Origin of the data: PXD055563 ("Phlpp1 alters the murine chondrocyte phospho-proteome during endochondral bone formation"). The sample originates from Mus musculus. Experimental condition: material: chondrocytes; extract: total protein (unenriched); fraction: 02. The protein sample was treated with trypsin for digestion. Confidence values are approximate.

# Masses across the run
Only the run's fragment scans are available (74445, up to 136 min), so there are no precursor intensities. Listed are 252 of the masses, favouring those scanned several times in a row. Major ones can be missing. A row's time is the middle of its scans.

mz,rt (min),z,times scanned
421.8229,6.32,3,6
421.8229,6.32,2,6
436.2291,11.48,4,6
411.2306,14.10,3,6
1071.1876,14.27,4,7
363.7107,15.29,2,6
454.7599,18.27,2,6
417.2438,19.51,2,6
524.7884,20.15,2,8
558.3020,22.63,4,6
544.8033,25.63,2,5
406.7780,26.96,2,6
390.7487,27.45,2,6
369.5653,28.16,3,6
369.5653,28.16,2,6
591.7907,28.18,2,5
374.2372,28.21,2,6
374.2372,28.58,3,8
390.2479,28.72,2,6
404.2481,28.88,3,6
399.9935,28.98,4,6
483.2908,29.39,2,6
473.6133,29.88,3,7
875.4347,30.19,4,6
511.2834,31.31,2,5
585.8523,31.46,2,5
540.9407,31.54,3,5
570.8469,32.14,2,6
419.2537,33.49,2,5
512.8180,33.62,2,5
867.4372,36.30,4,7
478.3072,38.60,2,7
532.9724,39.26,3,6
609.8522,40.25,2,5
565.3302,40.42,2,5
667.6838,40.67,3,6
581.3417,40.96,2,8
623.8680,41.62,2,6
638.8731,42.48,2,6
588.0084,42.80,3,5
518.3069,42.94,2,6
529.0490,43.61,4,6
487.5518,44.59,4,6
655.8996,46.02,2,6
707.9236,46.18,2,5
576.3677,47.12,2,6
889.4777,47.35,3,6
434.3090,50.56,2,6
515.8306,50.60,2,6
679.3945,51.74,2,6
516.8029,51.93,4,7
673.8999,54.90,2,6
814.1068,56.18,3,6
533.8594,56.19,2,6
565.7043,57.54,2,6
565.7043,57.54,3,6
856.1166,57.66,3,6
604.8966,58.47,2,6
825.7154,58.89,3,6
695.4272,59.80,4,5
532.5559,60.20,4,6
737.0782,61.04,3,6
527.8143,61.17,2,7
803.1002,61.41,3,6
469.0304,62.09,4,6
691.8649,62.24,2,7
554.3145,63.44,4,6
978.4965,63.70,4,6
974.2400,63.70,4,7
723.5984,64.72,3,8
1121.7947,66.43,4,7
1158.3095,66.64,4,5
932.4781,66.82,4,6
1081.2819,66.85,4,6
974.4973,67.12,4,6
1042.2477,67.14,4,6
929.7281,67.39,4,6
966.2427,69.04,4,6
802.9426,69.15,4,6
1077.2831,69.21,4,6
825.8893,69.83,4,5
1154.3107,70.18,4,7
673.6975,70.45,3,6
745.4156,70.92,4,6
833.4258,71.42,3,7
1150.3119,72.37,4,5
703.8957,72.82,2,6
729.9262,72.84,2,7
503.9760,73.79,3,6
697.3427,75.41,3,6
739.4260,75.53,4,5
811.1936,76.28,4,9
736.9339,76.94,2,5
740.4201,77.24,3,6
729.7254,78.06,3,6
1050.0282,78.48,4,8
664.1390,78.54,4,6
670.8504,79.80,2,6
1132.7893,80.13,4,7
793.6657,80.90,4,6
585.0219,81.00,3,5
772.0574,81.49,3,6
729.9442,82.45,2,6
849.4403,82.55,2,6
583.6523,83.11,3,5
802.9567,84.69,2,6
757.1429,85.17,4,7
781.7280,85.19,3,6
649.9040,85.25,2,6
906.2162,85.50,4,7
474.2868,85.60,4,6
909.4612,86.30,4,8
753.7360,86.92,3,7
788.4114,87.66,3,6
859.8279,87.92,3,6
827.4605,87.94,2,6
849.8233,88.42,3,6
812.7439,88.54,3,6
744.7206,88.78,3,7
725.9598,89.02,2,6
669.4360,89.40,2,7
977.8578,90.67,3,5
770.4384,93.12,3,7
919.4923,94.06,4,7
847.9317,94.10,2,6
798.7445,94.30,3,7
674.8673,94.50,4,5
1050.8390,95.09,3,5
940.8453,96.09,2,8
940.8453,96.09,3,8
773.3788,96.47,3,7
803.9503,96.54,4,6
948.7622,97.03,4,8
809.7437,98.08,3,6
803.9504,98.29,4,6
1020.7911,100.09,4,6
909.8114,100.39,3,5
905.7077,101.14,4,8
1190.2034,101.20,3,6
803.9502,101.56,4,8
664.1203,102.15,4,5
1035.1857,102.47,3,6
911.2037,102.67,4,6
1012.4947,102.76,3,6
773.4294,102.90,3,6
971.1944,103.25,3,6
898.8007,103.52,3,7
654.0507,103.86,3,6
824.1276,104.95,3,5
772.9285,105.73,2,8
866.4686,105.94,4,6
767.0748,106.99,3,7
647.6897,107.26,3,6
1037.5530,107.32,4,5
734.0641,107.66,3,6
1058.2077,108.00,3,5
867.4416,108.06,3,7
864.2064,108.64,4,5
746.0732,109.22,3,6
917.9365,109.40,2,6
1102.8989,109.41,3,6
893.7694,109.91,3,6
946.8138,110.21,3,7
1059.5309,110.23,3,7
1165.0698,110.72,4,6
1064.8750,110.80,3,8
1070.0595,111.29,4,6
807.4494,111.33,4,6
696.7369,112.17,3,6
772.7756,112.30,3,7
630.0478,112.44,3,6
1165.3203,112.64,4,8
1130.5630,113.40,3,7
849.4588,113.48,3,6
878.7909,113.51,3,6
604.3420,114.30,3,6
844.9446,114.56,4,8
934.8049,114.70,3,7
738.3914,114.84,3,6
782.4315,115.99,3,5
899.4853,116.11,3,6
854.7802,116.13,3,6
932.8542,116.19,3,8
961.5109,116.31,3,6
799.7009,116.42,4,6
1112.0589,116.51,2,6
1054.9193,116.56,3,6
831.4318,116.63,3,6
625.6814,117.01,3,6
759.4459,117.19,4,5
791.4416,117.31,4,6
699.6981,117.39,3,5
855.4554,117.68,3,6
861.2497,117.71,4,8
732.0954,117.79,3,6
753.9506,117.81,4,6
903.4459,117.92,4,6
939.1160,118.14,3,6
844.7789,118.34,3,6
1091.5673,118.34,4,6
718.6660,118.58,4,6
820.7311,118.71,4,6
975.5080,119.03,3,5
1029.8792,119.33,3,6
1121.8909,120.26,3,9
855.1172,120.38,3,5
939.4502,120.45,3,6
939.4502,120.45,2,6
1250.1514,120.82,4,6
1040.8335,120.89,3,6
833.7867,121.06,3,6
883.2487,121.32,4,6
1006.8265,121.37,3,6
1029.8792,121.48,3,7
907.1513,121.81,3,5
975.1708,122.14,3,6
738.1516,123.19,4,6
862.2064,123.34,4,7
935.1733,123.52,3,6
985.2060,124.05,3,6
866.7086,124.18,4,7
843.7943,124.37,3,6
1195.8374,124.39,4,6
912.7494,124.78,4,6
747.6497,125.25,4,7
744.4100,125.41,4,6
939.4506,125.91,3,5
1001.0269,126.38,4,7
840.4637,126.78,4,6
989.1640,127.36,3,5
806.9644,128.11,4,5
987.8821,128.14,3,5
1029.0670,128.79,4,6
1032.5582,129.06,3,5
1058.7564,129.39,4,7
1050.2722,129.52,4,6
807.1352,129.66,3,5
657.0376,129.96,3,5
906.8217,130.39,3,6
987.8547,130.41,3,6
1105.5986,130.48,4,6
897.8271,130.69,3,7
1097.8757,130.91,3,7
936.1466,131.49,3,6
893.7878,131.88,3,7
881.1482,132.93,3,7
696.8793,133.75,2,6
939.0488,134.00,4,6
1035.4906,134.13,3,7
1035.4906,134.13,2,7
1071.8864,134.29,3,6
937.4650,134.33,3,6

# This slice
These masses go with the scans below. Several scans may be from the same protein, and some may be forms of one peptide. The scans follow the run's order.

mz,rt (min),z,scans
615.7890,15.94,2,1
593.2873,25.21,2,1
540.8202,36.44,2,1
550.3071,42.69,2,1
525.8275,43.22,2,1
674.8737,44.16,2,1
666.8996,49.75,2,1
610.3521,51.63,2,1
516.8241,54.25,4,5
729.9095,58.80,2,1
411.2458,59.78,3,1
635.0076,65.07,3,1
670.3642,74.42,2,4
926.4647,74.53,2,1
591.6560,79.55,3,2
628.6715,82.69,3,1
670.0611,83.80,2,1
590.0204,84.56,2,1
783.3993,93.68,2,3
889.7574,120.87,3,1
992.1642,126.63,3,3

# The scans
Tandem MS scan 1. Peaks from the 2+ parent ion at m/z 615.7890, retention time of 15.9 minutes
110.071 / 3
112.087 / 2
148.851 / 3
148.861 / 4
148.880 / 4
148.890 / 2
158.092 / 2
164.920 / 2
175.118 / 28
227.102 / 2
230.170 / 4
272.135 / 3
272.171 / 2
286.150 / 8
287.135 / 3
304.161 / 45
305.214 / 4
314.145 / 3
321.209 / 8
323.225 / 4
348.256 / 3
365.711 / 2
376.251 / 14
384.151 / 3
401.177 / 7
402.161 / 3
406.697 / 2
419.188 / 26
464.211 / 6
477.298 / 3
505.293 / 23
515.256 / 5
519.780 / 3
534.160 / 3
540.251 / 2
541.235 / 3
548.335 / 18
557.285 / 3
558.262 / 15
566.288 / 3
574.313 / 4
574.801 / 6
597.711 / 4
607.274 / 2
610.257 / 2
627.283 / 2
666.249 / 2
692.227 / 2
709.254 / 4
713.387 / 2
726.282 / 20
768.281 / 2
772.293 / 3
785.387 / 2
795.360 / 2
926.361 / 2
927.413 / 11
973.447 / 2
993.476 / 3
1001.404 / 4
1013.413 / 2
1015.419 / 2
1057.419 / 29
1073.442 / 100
What each peak is: 112.087 (imm(R-NH3)) | 158.092 (y1-NH3) | 175.118 (y1) | 272.135 (internal-RD) | 286.150 (y2-H2O) | 287.135 (y2-NH3) | 304.161 (y2) | 305.214 (tag ion) | 348.256 (a1) | 376.251 (b1) | 401.177 (y3-H2O) | 402.161 (y3-NH3) | 406.697 (b4^2) | 419.188 (y3) | 464.211 (b5^2) | 477.298 (a2) | 505.293 (b2) | 558.262 (y4-NH3) | 607.274 (prec-NH3^2) | 709.254 (y5-NH3) | 726.282 (y5) | 795.360 (b4-NH3) | 927.413 (b5)
Suggested sequence: [TMTpro]-AEC[Trioxidation]RDER
Probability: 90%
From: DnaJ homolog subfamily C member 2 (Dnajc2, P54103)

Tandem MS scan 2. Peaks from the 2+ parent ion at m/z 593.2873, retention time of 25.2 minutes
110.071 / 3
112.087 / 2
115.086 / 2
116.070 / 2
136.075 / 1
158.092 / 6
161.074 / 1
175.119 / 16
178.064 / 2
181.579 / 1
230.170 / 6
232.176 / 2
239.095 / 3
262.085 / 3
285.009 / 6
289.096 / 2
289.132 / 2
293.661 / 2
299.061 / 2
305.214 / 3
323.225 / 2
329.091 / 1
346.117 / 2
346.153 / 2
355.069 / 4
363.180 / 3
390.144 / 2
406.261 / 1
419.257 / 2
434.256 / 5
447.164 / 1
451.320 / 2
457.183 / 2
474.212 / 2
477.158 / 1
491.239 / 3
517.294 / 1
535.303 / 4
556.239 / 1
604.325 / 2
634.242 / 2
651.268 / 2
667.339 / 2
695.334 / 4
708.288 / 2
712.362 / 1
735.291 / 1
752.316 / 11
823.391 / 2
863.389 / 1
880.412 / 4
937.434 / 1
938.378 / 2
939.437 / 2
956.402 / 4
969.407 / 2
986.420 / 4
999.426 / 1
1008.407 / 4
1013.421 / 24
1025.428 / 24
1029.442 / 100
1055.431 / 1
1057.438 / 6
What each peak is: 112.087 (imm(R-NH3)) | 158.092 (y1-NH3) | 175.119 (y1) | 289.132 (y2-NH3) | 305.214 (tag ion) | 346.117 (internal-C[Carbamidomethyl]QG) | 346.153 (y3-NH3) | 363.180 (y3) | 390.144 (internal-TC[Carbamidomethyl]Q) | 406.261 (a1) | 434.256 (b1) | 447.164 (internal-TC[Carbamidomethyl]QG) | 474.212 (y4-NH3) | 477.158 (internal-C[Carbamidomethyl]QGM) | 491.239 (y4) | 517.294 (b2-H2O) | 535.303 (b2) | 634.242 (y5-NH3) | 651.268 (y5) | 667.339 (a3) | 695.334 (b3) | 735.291 (y6-NH3) | 752.316 (y6) | 823.391 (b4) | 863.389 (b5-NH3) | 880.412 (b5)
Suggested sequence: [TMTpro]-ETC[Carbamidomethyl]QGMR
Probability: 99%
From: DNA-directed RNA polymerase II subunit RPB2 (Polr2b, Q8CFI7)

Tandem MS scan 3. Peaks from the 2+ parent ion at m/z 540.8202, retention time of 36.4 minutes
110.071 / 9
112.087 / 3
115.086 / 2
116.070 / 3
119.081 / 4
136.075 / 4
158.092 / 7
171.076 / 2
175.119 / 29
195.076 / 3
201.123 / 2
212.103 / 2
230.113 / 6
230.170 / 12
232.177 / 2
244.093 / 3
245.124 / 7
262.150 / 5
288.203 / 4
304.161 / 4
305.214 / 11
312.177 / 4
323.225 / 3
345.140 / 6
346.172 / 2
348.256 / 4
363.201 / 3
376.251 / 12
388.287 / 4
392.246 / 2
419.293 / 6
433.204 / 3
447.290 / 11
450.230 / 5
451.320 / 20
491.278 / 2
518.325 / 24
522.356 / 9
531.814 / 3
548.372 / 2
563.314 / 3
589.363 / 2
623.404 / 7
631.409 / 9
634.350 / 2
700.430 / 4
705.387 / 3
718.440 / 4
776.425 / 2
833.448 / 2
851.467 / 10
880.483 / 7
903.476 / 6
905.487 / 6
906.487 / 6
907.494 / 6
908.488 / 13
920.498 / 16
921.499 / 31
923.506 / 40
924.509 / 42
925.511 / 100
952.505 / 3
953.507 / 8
What each peak is: 112.087 (imm(R-NH3)) | 158.092 (y1-NH3) | 175.119 (y1) | 245.124 (y2-NH3) | 262.150 (y2) | 305.214 (tag ion) | 346.172 (y3-NH3) | 348.256 (a1) | 363.201 (y3) | 376.251 (b1) | 419.293 (a2) | 433.204 (y4-NH3) | 447.290 (b2) | 450.230 (y4) | 518.325 (b3) | 531.814 (prec-H2O^2) | 563.314 (y5) | 631.409 (b4) | 634.350 (y6) | 700.430 (b5-H2O) | 705.387 (y7) | 718.440 (b5)
Suggested sequence: [TMTpro]-AAAISTSR
Probability: 99%
From: Protein SDA1 homolog (Sdad1, Q80UZ2)

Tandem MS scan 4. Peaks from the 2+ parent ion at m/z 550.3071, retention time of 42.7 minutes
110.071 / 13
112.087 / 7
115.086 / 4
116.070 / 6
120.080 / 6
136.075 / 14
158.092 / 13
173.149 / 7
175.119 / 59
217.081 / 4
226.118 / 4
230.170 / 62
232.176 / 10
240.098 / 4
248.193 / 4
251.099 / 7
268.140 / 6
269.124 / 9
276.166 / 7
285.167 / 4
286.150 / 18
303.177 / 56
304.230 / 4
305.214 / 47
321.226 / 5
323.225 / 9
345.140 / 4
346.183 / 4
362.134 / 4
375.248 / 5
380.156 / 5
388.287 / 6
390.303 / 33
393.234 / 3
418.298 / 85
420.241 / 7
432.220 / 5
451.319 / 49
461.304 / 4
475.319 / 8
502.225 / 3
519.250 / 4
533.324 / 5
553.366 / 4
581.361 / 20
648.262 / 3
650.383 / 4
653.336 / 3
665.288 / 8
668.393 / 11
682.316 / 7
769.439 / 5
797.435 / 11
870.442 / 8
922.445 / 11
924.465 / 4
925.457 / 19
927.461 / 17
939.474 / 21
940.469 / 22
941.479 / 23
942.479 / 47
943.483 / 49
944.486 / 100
What each peak is: 112.087 (imm(R-NH3)) | 136.075 (imm(Y)) | 158.092 (y1-NH3) | 175.119 (y1) | 285.167 (y3-H2O) | 286.150 (y3-NH3) | 303.177 (y3) | 305.214 (tag ion) | 345.140 (internal-TDAG) | 390.303 (a1) | 418.298 (b1) | 502.225 (y5-NH3) | 519.250 (y5) | 553.366 (a2) | 581.361 (b2) | 665.288 (y6-NH3) | 682.316 (y6) | 769.439 (a4) | 797.435 (b4)
Suggested sequence: [TMTpro]-IYTDAGR
Probability: 75%
From: DNA-directed RNA polymerase II subunit RPB2 (Polr2b, Q8CFI7), if the peptide is right

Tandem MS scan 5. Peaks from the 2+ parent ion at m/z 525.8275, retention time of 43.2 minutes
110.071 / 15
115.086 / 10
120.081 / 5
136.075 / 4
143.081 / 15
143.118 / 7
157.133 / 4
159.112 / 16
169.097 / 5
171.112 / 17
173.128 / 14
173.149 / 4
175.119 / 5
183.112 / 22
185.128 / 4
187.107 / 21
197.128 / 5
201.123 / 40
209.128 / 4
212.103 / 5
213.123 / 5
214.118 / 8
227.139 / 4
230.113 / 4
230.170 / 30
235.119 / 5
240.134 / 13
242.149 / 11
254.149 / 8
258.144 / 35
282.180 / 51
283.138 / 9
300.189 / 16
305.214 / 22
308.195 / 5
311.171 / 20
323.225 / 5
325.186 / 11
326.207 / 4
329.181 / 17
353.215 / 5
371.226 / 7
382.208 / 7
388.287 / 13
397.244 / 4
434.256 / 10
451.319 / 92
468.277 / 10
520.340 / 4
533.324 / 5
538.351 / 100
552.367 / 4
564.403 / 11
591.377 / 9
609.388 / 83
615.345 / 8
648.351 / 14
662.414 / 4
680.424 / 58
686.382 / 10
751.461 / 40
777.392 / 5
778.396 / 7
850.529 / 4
What each peak is: 115.086 (internal-AA-CO) | 143.081 (internal-AA) | 143.118 (internal-VA-CO) | 159.112 (internal-SV-CO) | 169.097 (internal-SV-H2O) | 171.112 (internal-VA) | 173.128 (a2) | 183.112 (b2-H2O) | 187.107 (internal-SV) | 201.123 (b2) | 212.103 (internal-AAS-H2O) | 214.118 (internal-AAA) | 230.113 (internal-AAS) | 240.134 (internal-SVA-H2O) | 242.149 (internal-VAA) | 258.144 (internal-SVA) | 282.180 (b3-H2O) | 300.189 (b3) | 305.214 (tag ion) | 329.181 (internal-SVAA) | 353.215 (b4-H2O) | 371.226 (b4) | 451.319 (y1) | 520.340 (y2-H2O) | 538.351 (y2) | 591.377 (y3-H2O) | 609.388 (y3) | 662.414 (y4-H2O) | 680.424 (y4) | 751.461 (y5) | 850.529 (y6)
Suggested sequence: ISVAAASK[TMTpro]
Probability: 99%
From: Proteasome subunit beta type-5 (Psmb5, O55234)

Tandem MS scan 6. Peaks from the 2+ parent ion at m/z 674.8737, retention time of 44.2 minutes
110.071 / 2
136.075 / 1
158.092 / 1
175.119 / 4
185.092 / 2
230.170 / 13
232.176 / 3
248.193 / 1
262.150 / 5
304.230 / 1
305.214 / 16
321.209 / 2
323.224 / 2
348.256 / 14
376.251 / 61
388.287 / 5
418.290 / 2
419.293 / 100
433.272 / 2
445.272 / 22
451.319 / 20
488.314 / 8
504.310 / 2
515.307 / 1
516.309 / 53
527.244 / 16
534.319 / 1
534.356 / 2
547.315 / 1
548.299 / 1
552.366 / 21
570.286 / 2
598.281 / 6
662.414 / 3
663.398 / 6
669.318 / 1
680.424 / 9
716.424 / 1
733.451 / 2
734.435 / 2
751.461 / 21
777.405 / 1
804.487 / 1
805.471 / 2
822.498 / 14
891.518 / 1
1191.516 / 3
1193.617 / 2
What each peak is: 305.214 (tag ion) | 348.256 (a1) | 376.251 (b1) | 451.319 (y1) | 527.244 (b2) | 534.356 (y2-H2O) | 552.366 (y2) | 570.286 (a3) | 598.281 (b3) | 662.414 (y3-H2O) | 663.398 (y3-NH3) | 669.318 (b4) | 680.424 (y3) | 733.451 (y4-H2O) | 734.435 (y4-NH3) | 751.461 (y4) | 804.487 (y5-H2O) | 805.471 (y5-NH3) | 822.498 (y5)
Suggested sequence: [TMTpro]-AC[Trioxidation]AAQTK[TMTpro]
Probability: 90%
From: 26S proteasome regulatory subunit 6A (Psmc3, O88685)

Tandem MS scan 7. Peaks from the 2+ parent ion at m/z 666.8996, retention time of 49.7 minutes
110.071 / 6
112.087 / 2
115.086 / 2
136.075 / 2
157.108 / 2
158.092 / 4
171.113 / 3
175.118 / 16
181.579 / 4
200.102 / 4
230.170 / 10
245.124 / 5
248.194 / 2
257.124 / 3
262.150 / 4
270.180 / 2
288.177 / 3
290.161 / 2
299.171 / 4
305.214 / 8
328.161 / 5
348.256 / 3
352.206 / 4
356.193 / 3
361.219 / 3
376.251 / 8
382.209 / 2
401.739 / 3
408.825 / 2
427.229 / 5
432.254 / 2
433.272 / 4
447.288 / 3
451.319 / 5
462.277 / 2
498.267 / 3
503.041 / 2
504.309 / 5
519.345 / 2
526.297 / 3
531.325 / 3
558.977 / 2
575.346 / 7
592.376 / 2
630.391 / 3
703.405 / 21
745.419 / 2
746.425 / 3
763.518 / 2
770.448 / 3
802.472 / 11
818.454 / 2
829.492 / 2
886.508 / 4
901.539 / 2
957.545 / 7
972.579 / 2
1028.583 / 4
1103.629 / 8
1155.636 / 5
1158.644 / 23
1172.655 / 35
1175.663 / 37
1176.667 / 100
What each peak is: 112.087 (imm(R-NH3)) | 157.108 (y1-H2O) | 158.092 (y1-NH3) | 175.118 (y1) | 200.102 (internal-AGA) | 245.124 (y2-NH3) | 257.124 (internal-GAQ) | 262.150 (y2) | 270.180 (internal-VVA) | 299.171 (internal-AQV) | 305.214 (tag ion) | 328.161 (internal-AGAQ) | 348.256 (a1) | 356.193 (internal-GAQV) | 361.219 (y3) | 376.251 (b1) | 432.254 (y4) | 447.288 (b2) | 504.309 (b3) | 531.325 (y5) | 575.346 (b4) | 630.391 (y6) | 703.405 (b5) | 802.472 (b6) | 829.492 (y8) | 886.508 (y9) | 901.539 (b7) | 957.545 (y10) | 972.579 (b8)
Suggested sequence: [TMTpro]-AAGAQVVAVSR
Probability: 99%
From: L-xylulose reductase (Dcxr, Q91X52)

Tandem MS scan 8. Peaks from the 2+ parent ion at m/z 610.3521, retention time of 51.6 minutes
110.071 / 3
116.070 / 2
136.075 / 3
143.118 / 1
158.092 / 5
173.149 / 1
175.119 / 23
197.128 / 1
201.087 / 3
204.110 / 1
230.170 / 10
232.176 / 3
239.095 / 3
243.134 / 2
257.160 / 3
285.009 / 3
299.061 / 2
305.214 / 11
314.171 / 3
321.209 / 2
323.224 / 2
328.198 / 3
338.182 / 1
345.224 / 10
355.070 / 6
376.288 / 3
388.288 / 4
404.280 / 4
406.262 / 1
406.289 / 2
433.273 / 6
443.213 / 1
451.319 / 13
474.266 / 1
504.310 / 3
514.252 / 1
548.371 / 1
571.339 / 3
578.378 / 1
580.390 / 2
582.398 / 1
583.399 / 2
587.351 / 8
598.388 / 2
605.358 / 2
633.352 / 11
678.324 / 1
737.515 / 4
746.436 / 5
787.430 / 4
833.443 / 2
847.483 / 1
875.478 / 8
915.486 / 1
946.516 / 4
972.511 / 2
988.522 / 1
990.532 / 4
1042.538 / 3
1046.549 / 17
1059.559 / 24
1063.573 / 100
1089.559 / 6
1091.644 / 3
What each peak is: 158.092 (y1-NH3) | 175.119 (y1) | 257.160 (y2-NH3) | 305.214 (tag ion) | 314.171 (internal-AEL) | 328.198 (y3-NH3) | 345.224 (y3) | 433.273 (b1) | 443.213 (internal-AELE) | 474.266 (y4) | 504.310 (b2) | 587.351 (y5) | 605.358 (a3) | 633.352 (b3) | 746.436 (b4) | 787.430 (y7) | 847.483 (a5) | 875.478 (b5) | 946.516 (b6)
Suggested sequence: [TMTpro]-QAELEAVR
Probability: 99%
From: DnaJ homolog subfamily C member 2 (Dnajc2, P54103)

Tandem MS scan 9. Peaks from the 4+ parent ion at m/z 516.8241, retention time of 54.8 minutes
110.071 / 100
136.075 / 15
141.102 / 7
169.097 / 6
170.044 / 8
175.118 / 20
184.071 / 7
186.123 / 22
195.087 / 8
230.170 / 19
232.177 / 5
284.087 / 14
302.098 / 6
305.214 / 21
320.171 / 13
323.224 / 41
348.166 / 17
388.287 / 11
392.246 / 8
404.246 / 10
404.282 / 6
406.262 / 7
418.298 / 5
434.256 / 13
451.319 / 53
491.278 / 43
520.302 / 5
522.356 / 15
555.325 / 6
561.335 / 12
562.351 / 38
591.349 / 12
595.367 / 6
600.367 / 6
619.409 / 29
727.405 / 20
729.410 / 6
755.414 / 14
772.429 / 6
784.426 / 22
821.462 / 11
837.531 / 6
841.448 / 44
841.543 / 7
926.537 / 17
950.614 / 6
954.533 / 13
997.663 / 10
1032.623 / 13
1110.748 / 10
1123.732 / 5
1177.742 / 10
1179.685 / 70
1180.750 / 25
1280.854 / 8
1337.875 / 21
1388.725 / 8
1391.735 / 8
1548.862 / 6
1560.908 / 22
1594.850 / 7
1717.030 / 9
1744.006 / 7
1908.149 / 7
What each peak is: 110.071 (imm(H)) | 305.214 (tag ion) | 406.262 (a1) | 434.256 (b1) | 451.319 (y1) | 491.278 (b2) | 562.351 (a3) | 727.405 (b4) | 784.426 (b5) | 841.448 (b6) | 926.537 (a7) | 954.533 (b7) | 997.663 (y3) | 1110.748 (y4) | 1280.854 (y6) | 1337.875 (y7)
Suggested sequence: [TMTpro]-EGVHGGLINK[TMTpro]K[TMTpro]
Probability: 99%
From: Profilin-1 (Pfn1, P62962)

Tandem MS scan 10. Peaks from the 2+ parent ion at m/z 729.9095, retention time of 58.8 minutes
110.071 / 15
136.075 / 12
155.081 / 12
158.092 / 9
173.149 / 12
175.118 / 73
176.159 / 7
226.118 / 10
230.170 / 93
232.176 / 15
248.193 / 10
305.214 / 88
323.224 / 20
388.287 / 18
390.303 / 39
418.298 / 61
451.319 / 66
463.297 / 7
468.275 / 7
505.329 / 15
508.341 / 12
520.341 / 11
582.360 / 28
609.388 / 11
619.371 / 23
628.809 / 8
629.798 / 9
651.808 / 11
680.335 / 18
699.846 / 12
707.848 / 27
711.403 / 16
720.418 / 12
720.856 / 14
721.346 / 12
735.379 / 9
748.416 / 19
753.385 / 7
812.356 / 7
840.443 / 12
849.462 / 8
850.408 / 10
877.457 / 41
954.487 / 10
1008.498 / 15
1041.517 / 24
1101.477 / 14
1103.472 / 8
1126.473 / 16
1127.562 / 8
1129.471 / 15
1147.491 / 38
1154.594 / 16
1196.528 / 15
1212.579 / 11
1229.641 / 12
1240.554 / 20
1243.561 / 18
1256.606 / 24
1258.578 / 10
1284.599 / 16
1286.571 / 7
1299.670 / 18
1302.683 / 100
What each peak is: 305.214 (tag ion) | 390.303 (a1) | 418.298 (b1) | 451.319 (y1) | 505.329 (b2) | 582.360 (y2) | 619.371 (b3) | 711.403 (y3) | 720.418 (a4) | 748.416 (b4) | 840.443 (y4) | 849.462 (a5) | 877.457 (b5) | 954.487 (y5) | 1008.498 (b6) | 1041.517 (y6)
Suggested sequence: [TMTpro]-LSNEEMK[TMTpro]
Probability: 99%
From: Serine/threonine-protein kinase RIO3 (Riok3, Q9DBU3)

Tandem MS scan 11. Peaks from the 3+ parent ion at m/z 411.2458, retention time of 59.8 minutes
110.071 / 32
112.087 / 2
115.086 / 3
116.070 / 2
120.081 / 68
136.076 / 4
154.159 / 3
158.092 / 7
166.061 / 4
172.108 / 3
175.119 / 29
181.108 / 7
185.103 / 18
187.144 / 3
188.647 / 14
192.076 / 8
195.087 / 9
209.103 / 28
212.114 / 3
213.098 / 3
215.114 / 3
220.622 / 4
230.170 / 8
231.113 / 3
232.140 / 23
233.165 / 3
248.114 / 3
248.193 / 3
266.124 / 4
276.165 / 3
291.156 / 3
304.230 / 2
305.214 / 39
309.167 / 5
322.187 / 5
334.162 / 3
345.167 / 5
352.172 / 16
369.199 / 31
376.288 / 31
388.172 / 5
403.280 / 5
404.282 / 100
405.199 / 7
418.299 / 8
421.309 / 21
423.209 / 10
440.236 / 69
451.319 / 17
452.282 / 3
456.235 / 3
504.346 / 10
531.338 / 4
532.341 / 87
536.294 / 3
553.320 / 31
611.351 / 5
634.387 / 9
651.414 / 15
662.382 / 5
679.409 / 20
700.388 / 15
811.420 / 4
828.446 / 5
What each peak is: 110.071 (imm(H)) | 112.087 (imm(R-NH3)) | 120.081 (imm(F)) | 158.092 (y1-NH3) | 175.119 (y1) | 181.108 (internal-AH-CO) | 185.103 (y3^2) | 195.087 (internal-HG) | 209.103 (internal-AH) | 215.114 (y2-NH3) | 220.622 (y4^2) | 232.140 (y2) | 266.124 (internal-AHG) | 305.214 (tag ion) | 322.187 (internal-LAH) | 352.172 (y3-NH3) | 369.199 (y3) | 376.288 (a1) | 404.282 (b1) | 423.209 (y4-NH3) | 440.236 (y4) | 504.346 (a2) | 532.341 (b2) | 536.294 (y5-NH3) | 553.320 (y5) | 651.414 (a3) | 662.382 (b3-NH3) | 679.409 (b3) | 700.388 (y6) | 811.420 (y7-NH3) | 828.446 (y7)
Suggested sequence: [TMTpro]-VQFLAHGR
Probability: 99%
From: Myeloid-associated differentiation marker (Myadm, O35682)

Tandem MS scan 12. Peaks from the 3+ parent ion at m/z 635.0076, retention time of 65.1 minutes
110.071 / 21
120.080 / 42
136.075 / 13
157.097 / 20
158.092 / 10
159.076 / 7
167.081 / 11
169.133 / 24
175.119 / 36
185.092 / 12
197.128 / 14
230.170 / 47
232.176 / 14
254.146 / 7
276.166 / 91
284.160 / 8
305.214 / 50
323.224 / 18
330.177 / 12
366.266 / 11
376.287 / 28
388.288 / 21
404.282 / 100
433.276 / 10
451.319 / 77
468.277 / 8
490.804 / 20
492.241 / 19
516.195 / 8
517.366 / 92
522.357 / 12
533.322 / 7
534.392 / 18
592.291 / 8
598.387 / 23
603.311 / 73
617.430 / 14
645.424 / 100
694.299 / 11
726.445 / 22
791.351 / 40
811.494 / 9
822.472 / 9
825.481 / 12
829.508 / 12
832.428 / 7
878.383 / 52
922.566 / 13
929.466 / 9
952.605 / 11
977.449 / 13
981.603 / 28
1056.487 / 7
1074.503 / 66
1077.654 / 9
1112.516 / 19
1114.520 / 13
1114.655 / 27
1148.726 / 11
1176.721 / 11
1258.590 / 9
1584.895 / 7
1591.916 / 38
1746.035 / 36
What each peak is: 157.097 (internal-PS-CO) | 158.092 (y1-NH3) | 167.081 (internal-PS-H2O) | 169.133 (internal-PV-CO) | 175.119 (y1) | 185.092 (internal-PS) | 197.128 (internal-PV) | 276.166 (y2) | 284.160 (internal-SPV) | 305.214 (tag ion) | 376.287 (a1) | 404.282 (b1) | 492.241 (y4) | 516.195 (internal-PSDTD) | 517.366 (b2) | 617.430 (a3) | 645.424 (b3) | 694.299 (y6) | 791.351 (y7) | 811.494 (b5-H2O) | 829.508 (b5) | 878.383 (y8) | 977.449 (y9) | 1056.487 (y10-H2O) | 1074.503 (y10) | 1258.590 (y12)
Suggested sequence: [TMTpro]-VLQPSPVSPSDTDTR
Probability: 99%
From: Gem (Nuclear organelle) associated protein 4 (Gemin4, Q6P6L6)
Apparently also in the isolation window: [TMTpro]-K[TMTpro]ENPVQFK[TMTpro], charge 3, m/z 634.73; its peaks: 451.319 (y1) | 598.387 (y2) | 726.445 (y3) | 922.566 (y5) | 1077.654 (b4) | 1176.721 (b5)

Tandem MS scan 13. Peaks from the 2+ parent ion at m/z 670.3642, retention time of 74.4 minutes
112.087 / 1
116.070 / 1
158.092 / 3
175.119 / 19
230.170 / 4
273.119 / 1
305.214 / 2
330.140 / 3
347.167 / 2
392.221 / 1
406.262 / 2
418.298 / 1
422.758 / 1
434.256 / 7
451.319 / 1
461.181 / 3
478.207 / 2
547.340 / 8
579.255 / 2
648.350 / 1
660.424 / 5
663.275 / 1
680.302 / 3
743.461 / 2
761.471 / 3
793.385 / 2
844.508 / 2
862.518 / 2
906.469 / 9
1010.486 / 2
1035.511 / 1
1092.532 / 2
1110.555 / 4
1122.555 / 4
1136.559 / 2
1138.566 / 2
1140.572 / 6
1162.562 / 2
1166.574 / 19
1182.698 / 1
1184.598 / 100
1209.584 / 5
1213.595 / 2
What each peak is: 112.087 (imm(R-NH3)) | 158.092 (y1-NH3) | 175.119 (y1) | 273.119 (y2-NH3) | 305.214 (tag ion) | 330.140 (y3-NH3) | 347.167 (y3) | 406.262 (a1) | 434.256 (b1) | 461.181 (y4-NH3) | 478.207 (y4) | 547.340 (b2) | 579.255 (y5) | 660.424 (b3) | 663.275 (y6-NH3) | 680.302 (y6) | 743.461 (b4-H2O) | 761.471 (b4) | 793.385 (y7) | 844.508 (b5-H2O) | 862.518 (b5) | 906.469 (y8)
Suggested sequence: [TMTpro]-ELLTTMGDR
Probability: 99%
From: Myosin, light chain 12A, regulatory, non-sarcomeric (Myl12a, Q6ZWQ9) (or a close relative)

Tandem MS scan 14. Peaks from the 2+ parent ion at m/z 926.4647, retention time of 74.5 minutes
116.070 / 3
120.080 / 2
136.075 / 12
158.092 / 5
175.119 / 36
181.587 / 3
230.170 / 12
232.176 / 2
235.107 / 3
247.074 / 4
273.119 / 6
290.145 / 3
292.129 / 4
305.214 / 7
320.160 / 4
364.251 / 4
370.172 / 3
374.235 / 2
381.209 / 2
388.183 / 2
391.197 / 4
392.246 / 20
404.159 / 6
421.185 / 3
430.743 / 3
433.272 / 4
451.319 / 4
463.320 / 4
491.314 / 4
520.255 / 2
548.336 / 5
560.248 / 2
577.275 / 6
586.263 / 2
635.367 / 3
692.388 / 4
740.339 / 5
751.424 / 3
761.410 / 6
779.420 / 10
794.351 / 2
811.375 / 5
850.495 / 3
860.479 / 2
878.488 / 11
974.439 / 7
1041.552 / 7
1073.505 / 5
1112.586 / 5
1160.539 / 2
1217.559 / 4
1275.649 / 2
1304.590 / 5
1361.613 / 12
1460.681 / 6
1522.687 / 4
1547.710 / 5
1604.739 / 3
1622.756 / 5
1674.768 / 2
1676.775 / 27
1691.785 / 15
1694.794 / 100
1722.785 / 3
What each peak is: 136.075 (imm(Y)) | 158.092 (y1-NH3) | 175.119 (y1) | 235.107 (internal-YA) | 247.074 (internal-MD) | 273.119 (y2-NH3) | 290.145 (y2) | 292.129 (internal-AYG) | 305.214 (tag ion) | 320.160 (internal-YGV) | 364.251 (a1) | 391.197 (internal-AYGV) | 392.246 (b1) | 404.159 (y3-NH3) | 421.185 (y3) | 463.320 (a2) | 491.314 (b2) | 520.255 (y4) | 548.336 (b3) | 560.248 (y5-NH3) | 577.275 (y5) | 635.367 (b4) | 692.388 (b5) | 740.339 (y6) | 751.424 (a6) | 761.410 (b6-H2O) | 779.420 (b6) | 794.351 (y7-NH3) | 811.375 (y7) | 850.495 (a7) | 860.479 (b7-H2O) | 878.488 (b7) | 974.439 (y8) | 1041.552 (b8) | 1073.505 (y9) | 1112.586 (b9) | 1160.539 (y10) | 1217.559 (y11) | 1275.649 (b10) | 1304.590 (y12) | 1361.613 (y13) | 1460.681 (y14)
Suggested sequence: [TMTpro]-SVGSGSVYAYGVMDR
Probability: 99%
From: Proteasome subunit beta type-5 (Psmb5, O55234)

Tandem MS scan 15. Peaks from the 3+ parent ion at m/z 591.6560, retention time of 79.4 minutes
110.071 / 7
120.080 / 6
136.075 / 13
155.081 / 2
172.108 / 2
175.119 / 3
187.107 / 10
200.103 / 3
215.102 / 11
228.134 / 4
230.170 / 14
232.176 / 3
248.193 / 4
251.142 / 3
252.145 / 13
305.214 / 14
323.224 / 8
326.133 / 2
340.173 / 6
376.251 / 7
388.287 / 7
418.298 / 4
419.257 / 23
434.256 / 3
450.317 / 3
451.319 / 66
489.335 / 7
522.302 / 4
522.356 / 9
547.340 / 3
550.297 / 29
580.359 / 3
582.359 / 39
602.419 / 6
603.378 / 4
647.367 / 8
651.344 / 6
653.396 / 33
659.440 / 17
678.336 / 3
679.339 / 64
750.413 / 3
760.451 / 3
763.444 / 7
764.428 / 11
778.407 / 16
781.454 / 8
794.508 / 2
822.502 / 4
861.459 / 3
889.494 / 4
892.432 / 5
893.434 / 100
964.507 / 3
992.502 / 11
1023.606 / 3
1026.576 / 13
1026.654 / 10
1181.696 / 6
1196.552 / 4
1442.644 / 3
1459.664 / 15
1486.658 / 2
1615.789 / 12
What each peak is: 172.108 (internal-QA-CO) | 187.107 (internal-VD-CO) | 200.103 (internal-QA) | 215.102 (internal-VD) | 228.134 (internal-VQ) | 305.214 (tag ion) | 419.257 (b1) | 451.319 (y1) | 522.302 (a2) | 550.297 (b2) | 582.359 (y2) | 651.344 (a3) | 653.396 (y3) | 679.339 (b3) | 750.413 (a4) | 763.444 (y4-H2O) | 764.428 (y4-NH3) | 778.407 (b4) | 781.454 (y4) | 893.434 (b5) | 964.507 (a6) | 992.502 (b6)
Suggested sequence: [TMTpro]-NMEVDVQAMK[TMTpro]
Probability: 99%
From: Sphingosine-1-phosphate lyase 1 (Sgpl1, Q8R0X7)

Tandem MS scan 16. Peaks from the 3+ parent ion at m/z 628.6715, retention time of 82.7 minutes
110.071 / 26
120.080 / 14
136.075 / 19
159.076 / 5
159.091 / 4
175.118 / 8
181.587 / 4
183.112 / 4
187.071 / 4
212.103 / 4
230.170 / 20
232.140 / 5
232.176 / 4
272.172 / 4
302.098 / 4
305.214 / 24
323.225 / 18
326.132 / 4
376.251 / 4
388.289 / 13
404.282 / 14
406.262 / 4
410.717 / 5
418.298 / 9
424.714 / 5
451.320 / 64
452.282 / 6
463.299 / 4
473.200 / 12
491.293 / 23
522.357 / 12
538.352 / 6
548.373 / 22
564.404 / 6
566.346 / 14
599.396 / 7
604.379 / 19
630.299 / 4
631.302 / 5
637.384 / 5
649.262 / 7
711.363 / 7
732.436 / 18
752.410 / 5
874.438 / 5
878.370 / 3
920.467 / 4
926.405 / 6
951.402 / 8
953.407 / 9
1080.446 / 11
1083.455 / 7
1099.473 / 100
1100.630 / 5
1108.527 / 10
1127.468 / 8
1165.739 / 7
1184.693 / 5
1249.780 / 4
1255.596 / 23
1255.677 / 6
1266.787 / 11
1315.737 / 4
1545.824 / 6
What each peak is: 159.091 (imm(W)) | 302.098 (internal-DGE) | 305.214 (tag ion) | 451.320 (y1) | 463.299 (a1) | 491.293 (b1) | 566.346 (y2) | 604.379 (b2) | 637.384 (y3) | 732.436 (b3) | 752.410 (y4) | 920.467 (y6-H2O)
Suggested sequence: [TMTpro]-WIQVDGEDADK[TMTpro]
Probability: 99%
From: Stonin-1 (Ston1, Q8CDJ8)

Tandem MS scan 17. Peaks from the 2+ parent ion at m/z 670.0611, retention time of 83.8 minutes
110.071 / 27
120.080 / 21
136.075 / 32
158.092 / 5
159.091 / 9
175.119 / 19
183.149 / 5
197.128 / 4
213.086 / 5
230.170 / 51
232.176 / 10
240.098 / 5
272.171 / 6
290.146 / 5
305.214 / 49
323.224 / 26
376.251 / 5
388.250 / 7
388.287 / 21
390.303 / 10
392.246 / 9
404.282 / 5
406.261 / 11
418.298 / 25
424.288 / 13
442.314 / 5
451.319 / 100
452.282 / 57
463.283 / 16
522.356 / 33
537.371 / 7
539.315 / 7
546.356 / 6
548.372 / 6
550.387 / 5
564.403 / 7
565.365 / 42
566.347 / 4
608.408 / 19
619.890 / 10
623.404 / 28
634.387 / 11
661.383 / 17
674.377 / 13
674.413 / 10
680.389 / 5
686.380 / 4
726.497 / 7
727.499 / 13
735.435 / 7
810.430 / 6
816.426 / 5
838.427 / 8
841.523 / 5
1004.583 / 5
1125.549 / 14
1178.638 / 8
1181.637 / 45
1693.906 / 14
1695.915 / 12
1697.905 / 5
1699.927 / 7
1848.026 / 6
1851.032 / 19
What each peak is: -
Suggested sequence: no peptide assigned

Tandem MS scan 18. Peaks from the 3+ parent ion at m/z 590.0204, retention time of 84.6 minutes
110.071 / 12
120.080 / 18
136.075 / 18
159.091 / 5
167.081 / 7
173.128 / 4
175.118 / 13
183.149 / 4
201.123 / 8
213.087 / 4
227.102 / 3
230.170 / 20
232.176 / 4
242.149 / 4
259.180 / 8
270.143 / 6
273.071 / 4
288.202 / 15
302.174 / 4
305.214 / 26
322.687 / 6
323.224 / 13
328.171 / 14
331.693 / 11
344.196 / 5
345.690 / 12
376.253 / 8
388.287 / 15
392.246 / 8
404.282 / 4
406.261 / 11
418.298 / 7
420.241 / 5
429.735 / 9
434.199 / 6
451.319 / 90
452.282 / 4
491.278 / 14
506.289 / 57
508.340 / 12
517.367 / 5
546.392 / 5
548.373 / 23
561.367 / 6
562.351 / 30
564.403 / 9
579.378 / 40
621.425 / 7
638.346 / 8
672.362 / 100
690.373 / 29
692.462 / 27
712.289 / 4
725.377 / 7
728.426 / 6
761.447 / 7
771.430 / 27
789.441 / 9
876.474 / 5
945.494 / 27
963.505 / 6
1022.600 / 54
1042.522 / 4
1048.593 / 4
What each peak is: 173.128 (internal-SL-CO) | 201.123 (internal-SL) | 242.149 (internal-LQ) | 305.214 (tag ion) | 392.246 (b1) | 451.319 (y1) | 506.289 (b2) | 561.367 (y2-H2O) | 562.351 (y2-NH3) | 579.378 (y2) | 672.362 (b4-H2O) | 690.373 (b4) | 692.462 (y3) | 761.447 (a5) | 771.430 (b5-H2O) | 789.441 (b5) | 876.474 (b6) | 945.494 (b7-H2O) | 963.505 (b7)
Suggested sequence: [TMTpro]-SNPSVSSLLQK[TMTpro]
Probability: 99%
From: Gem (Nuclear organelle) associated protein 4 (Gemin4, Q6P6L6)

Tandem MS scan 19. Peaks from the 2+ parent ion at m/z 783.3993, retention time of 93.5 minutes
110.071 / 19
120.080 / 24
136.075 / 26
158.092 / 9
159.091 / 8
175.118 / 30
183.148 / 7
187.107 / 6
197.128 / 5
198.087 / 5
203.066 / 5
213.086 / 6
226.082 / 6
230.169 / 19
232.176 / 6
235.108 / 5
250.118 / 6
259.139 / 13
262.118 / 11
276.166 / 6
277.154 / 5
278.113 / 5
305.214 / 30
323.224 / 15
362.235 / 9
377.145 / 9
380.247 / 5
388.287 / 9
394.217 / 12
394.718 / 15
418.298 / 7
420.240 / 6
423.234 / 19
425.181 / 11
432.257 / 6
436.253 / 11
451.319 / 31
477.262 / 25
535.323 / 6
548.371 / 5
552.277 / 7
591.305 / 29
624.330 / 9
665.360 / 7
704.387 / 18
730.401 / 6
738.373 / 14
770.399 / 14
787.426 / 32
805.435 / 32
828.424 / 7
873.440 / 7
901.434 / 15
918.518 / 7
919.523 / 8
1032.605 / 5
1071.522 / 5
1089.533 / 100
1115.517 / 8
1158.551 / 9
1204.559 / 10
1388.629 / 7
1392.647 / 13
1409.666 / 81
What each peak is: 120.080 (imm(F)) | 136.075 (imm(Y)) | 158.092 (y1-NH3) | 175.118 (y1) | 259.139 (y2-NH3) | 276.166 (y2) | 305.214 (tag ion) | 362.235 (b1) | 377.145 (internal-N[Deamidated]FN) | 423.234 (y3) | 425.181 (internal-FNY) | 477.262 (b2) | 552.277 (y4) | 624.330 (b3) | 665.360 (y5) | 738.373 (b4) | 828.424 (y6) | 873.440 (a5) | 901.434 (b5) | 1071.522 (y8-H2O) | 1089.533 (y8) | 1204.559 (y9)
Suggested sequence: [TMTpro]-GN[Deamidated]FNYIEFTR
Probability: 99%
From: Myosin, light chain 12A, regulatory, non-sarcomeric (Myl12a, Q6ZWQ9)

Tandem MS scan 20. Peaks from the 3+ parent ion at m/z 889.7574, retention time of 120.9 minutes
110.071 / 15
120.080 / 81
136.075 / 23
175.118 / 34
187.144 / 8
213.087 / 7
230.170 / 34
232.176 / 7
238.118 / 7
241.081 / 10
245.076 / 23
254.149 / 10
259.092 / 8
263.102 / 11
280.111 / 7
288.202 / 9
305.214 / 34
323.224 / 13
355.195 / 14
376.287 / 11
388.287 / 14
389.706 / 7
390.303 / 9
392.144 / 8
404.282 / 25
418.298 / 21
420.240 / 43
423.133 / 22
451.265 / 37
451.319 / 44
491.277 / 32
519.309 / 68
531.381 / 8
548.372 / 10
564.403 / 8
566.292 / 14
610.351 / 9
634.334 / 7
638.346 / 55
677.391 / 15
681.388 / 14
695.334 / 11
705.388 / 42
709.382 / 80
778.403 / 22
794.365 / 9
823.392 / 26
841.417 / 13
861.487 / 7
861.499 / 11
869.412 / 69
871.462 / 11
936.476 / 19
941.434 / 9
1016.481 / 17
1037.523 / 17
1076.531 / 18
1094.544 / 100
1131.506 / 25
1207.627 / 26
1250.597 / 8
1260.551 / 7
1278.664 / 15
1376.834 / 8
What each peak is: 120.080 (imm(F)) | 136.075 (imm(Y)) | 175.118 (y1) | 241.081 (internal-EE-H2O) | 245.076 (internal-DE) | 259.092 (internal-EE) | 263.102 (internal-FD) | 288.202 (y2) | 305.214 (tag ion) | 392.144 (internal-FDE) | 420.240 (b1) | 423.133 (internal-C[Carbamidomethyl]FD) | 451.265 (y3) | 491.277 (b2) | 566.292 (y4) | 610.351 (a3) | 638.346 (b3) | 681.388 (a4) | 695.334 (y5) | 709.382 (b4) | 823.392 (y6) | 841.417 (a5) | 869.412 (b5) | 936.476 (y7) | 1016.481 (b6) | 1037.523 (y8) | 1076.531 (y9-H2O) | 1094.544 (y9) | 1131.506 (b7) | 1207.627 (y10) | 1260.551 (b8) | 1278.664 (y11)
Suggested sequence: [TMTpro]-N[Deamidated]AFAC[Carbamidomethyl]FDEEAIGTIQEDYLR
Probability: 99%
From: Myosin, light chain 12A, regulatory, non-sarcomeric (Myl12a, Q6ZWQ9)

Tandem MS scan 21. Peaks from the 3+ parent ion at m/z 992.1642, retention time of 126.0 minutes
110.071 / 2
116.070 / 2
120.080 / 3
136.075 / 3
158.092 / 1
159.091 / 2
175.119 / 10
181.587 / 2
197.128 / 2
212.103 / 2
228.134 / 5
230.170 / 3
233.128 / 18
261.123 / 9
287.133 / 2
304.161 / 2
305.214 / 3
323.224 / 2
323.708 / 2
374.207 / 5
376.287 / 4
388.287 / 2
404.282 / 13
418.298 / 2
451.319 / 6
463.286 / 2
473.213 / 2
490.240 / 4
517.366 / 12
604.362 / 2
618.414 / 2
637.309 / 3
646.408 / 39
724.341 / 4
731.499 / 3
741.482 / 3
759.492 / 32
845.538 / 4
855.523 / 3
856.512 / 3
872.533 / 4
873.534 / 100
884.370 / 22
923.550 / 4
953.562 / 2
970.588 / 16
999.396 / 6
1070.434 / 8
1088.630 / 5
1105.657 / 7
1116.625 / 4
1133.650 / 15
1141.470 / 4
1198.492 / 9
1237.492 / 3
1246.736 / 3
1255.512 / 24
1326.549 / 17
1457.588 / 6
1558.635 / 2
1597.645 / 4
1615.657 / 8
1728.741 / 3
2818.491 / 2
What each peak is: 120.080 (imm(F)) | 136.075 (imm(Y)) | 158.092 (y1-NH3) | 159.091 (imm(W)) | 175.119 (y1) | 212.103 (internal-NP) | 228.134 (internal-IN) | 233.128 (internal-PY-CO) | 261.123 (internal-PY) | 287.133 (y2-NH3) | 304.161 (y2) | 305.214 (tag ion) | 374.207 (internal-PYL) | 376.287 (a1) | 404.282 (b1) | 473.213 (y3-NH3) | 490.240 (y3) | 517.366 (b2) | 618.414 (a3) | 637.309 (y4) | 646.408 (b3) | 724.341 (y5) | 731.499 (a4) | 741.482 (b4-H2O) | 759.492 (b4) | 845.538 (a5) | 855.523 (b5-H2O) | 856.512 (b5-NH3) | 873.534 (b5) | 884.370 (y6) | 953.562 (b6-NH3) | 970.588 (b6) | 999.396 (y7) | 1070.434 (y8) | 1105.657 (a7) | 1116.625 (b7-NH3) | 1133.650 (b7) | 1141.470 (y9) | 1198.492 (y10) | 1237.492 (y11-H2O) | 1246.736 (b8) | 1255.512 (y11) | 1326.549 (y12) | 1457.588 (y13) | 1558.635 (y14) | 1597.645 (y15-H2O) | 1615.657 (y15) | 1728.741 (y16)
Suggested sequence: [TMTpro]-VIEINPYLLGTMAGGAADC[Carbamidomethyl]SFWER
Probability: 99%
From: Proteasome subunit beta type-5 (Psmb5, O55234)

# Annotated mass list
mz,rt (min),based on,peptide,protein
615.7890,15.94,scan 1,[TMTpro]-AEC[Trioxidation]RDER,Dnajc2
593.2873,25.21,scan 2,[TMTpro]-ETC[Carbamidomethyl]QGMR,Polr2b
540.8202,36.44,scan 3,[TMTpro]-AAAISTSR,Sdad1
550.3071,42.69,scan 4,[TMTpro]-IYTDAGR (uncertain),"Polr2b, if the peptide is right"
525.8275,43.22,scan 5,ISVAAASK[TMTpro],Psmb5
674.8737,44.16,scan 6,[TMTpro]-AC[Trioxidation]AAQTK[TMTpro],Psmc3
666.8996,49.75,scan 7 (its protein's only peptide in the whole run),[TMTpro]-AAGAQVVAVSR,Dcxr (rests on one peptide)
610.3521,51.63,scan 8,[TMTpro]-QAELEAVR,Dnajc2
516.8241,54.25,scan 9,[TMTpro]-EGVHGGLINK[TMTpro]K[TMTpro],Pfn1
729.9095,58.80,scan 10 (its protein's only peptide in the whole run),[TMTpro]-LSNEEMK[TMTpro],Riok3 (rests on one peptide)
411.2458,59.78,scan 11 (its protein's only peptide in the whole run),[TMTpro]-VQFLAHGR,Myadm (rests on one peptide)
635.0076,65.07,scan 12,[TMTpro]-VLQPSPVSPSDTDTR,Gemin4
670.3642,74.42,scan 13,[TMTpro]-ELLTTMGDR,Myl12a (or a close relative)
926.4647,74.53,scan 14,[TMTpro]-SVGSGSVYAYGVMDR,Psmb5
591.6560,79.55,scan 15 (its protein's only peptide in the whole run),[TMTpro]-NMEVDVQAMK[TMTpro],Sgpl1 (rests on one peptide)
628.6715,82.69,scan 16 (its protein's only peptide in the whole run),[TMTpro]-WIQVDGEDADK[TMTpro],Ston1 (rests on one peptide)
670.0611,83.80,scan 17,unassigned,-
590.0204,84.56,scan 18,[TMTpro]-SNPSVSSLLQK[TMTpro],Gemin4
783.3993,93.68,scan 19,[TMTpro]-GN[Deamidated]FNYIEFTR,Myl12a
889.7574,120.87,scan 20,[TMTpro]-N[Deamidated]AFAC[Carbamidomethyl]FDEEAIGTIQEDYLR,Myl12a
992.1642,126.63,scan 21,[TMTpro]-VIEINPYLLGTMAGGAADC[Carbamidomethyl]SFWER,Psmb5

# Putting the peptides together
- Scans 1 and 8: 2 peptides of DnaJ homolog subfamily C member 2 (Dnajc2, P54103). These scans cover residues 238-244 and 314-321 of its 621 residues.
- Scans 5, 14 and 21: 3 peptides of Proteasome subunit beta type-5 (Psmb5, O55234). These scans cover residues 93-116, 133-140 and 186-200 of its 264 residues.
- Scans 12 and 18: 2 peptides of Gem (Nuclear organelle) associated protein 4 (Gemin4, Q6P6L6). These scans cover residues 77-91 and 1018-1028 of its 1058 residues.
- Scans 13, 19 and 20: 3 peptides of Myosin, light chain 12A, regulatory, non-sarcomeric (Myl12a, Q6ZWQ9). These scans cover residues 105-133 and 152-161 of its 172 residues. 1 of the peptides could also come from a close relative.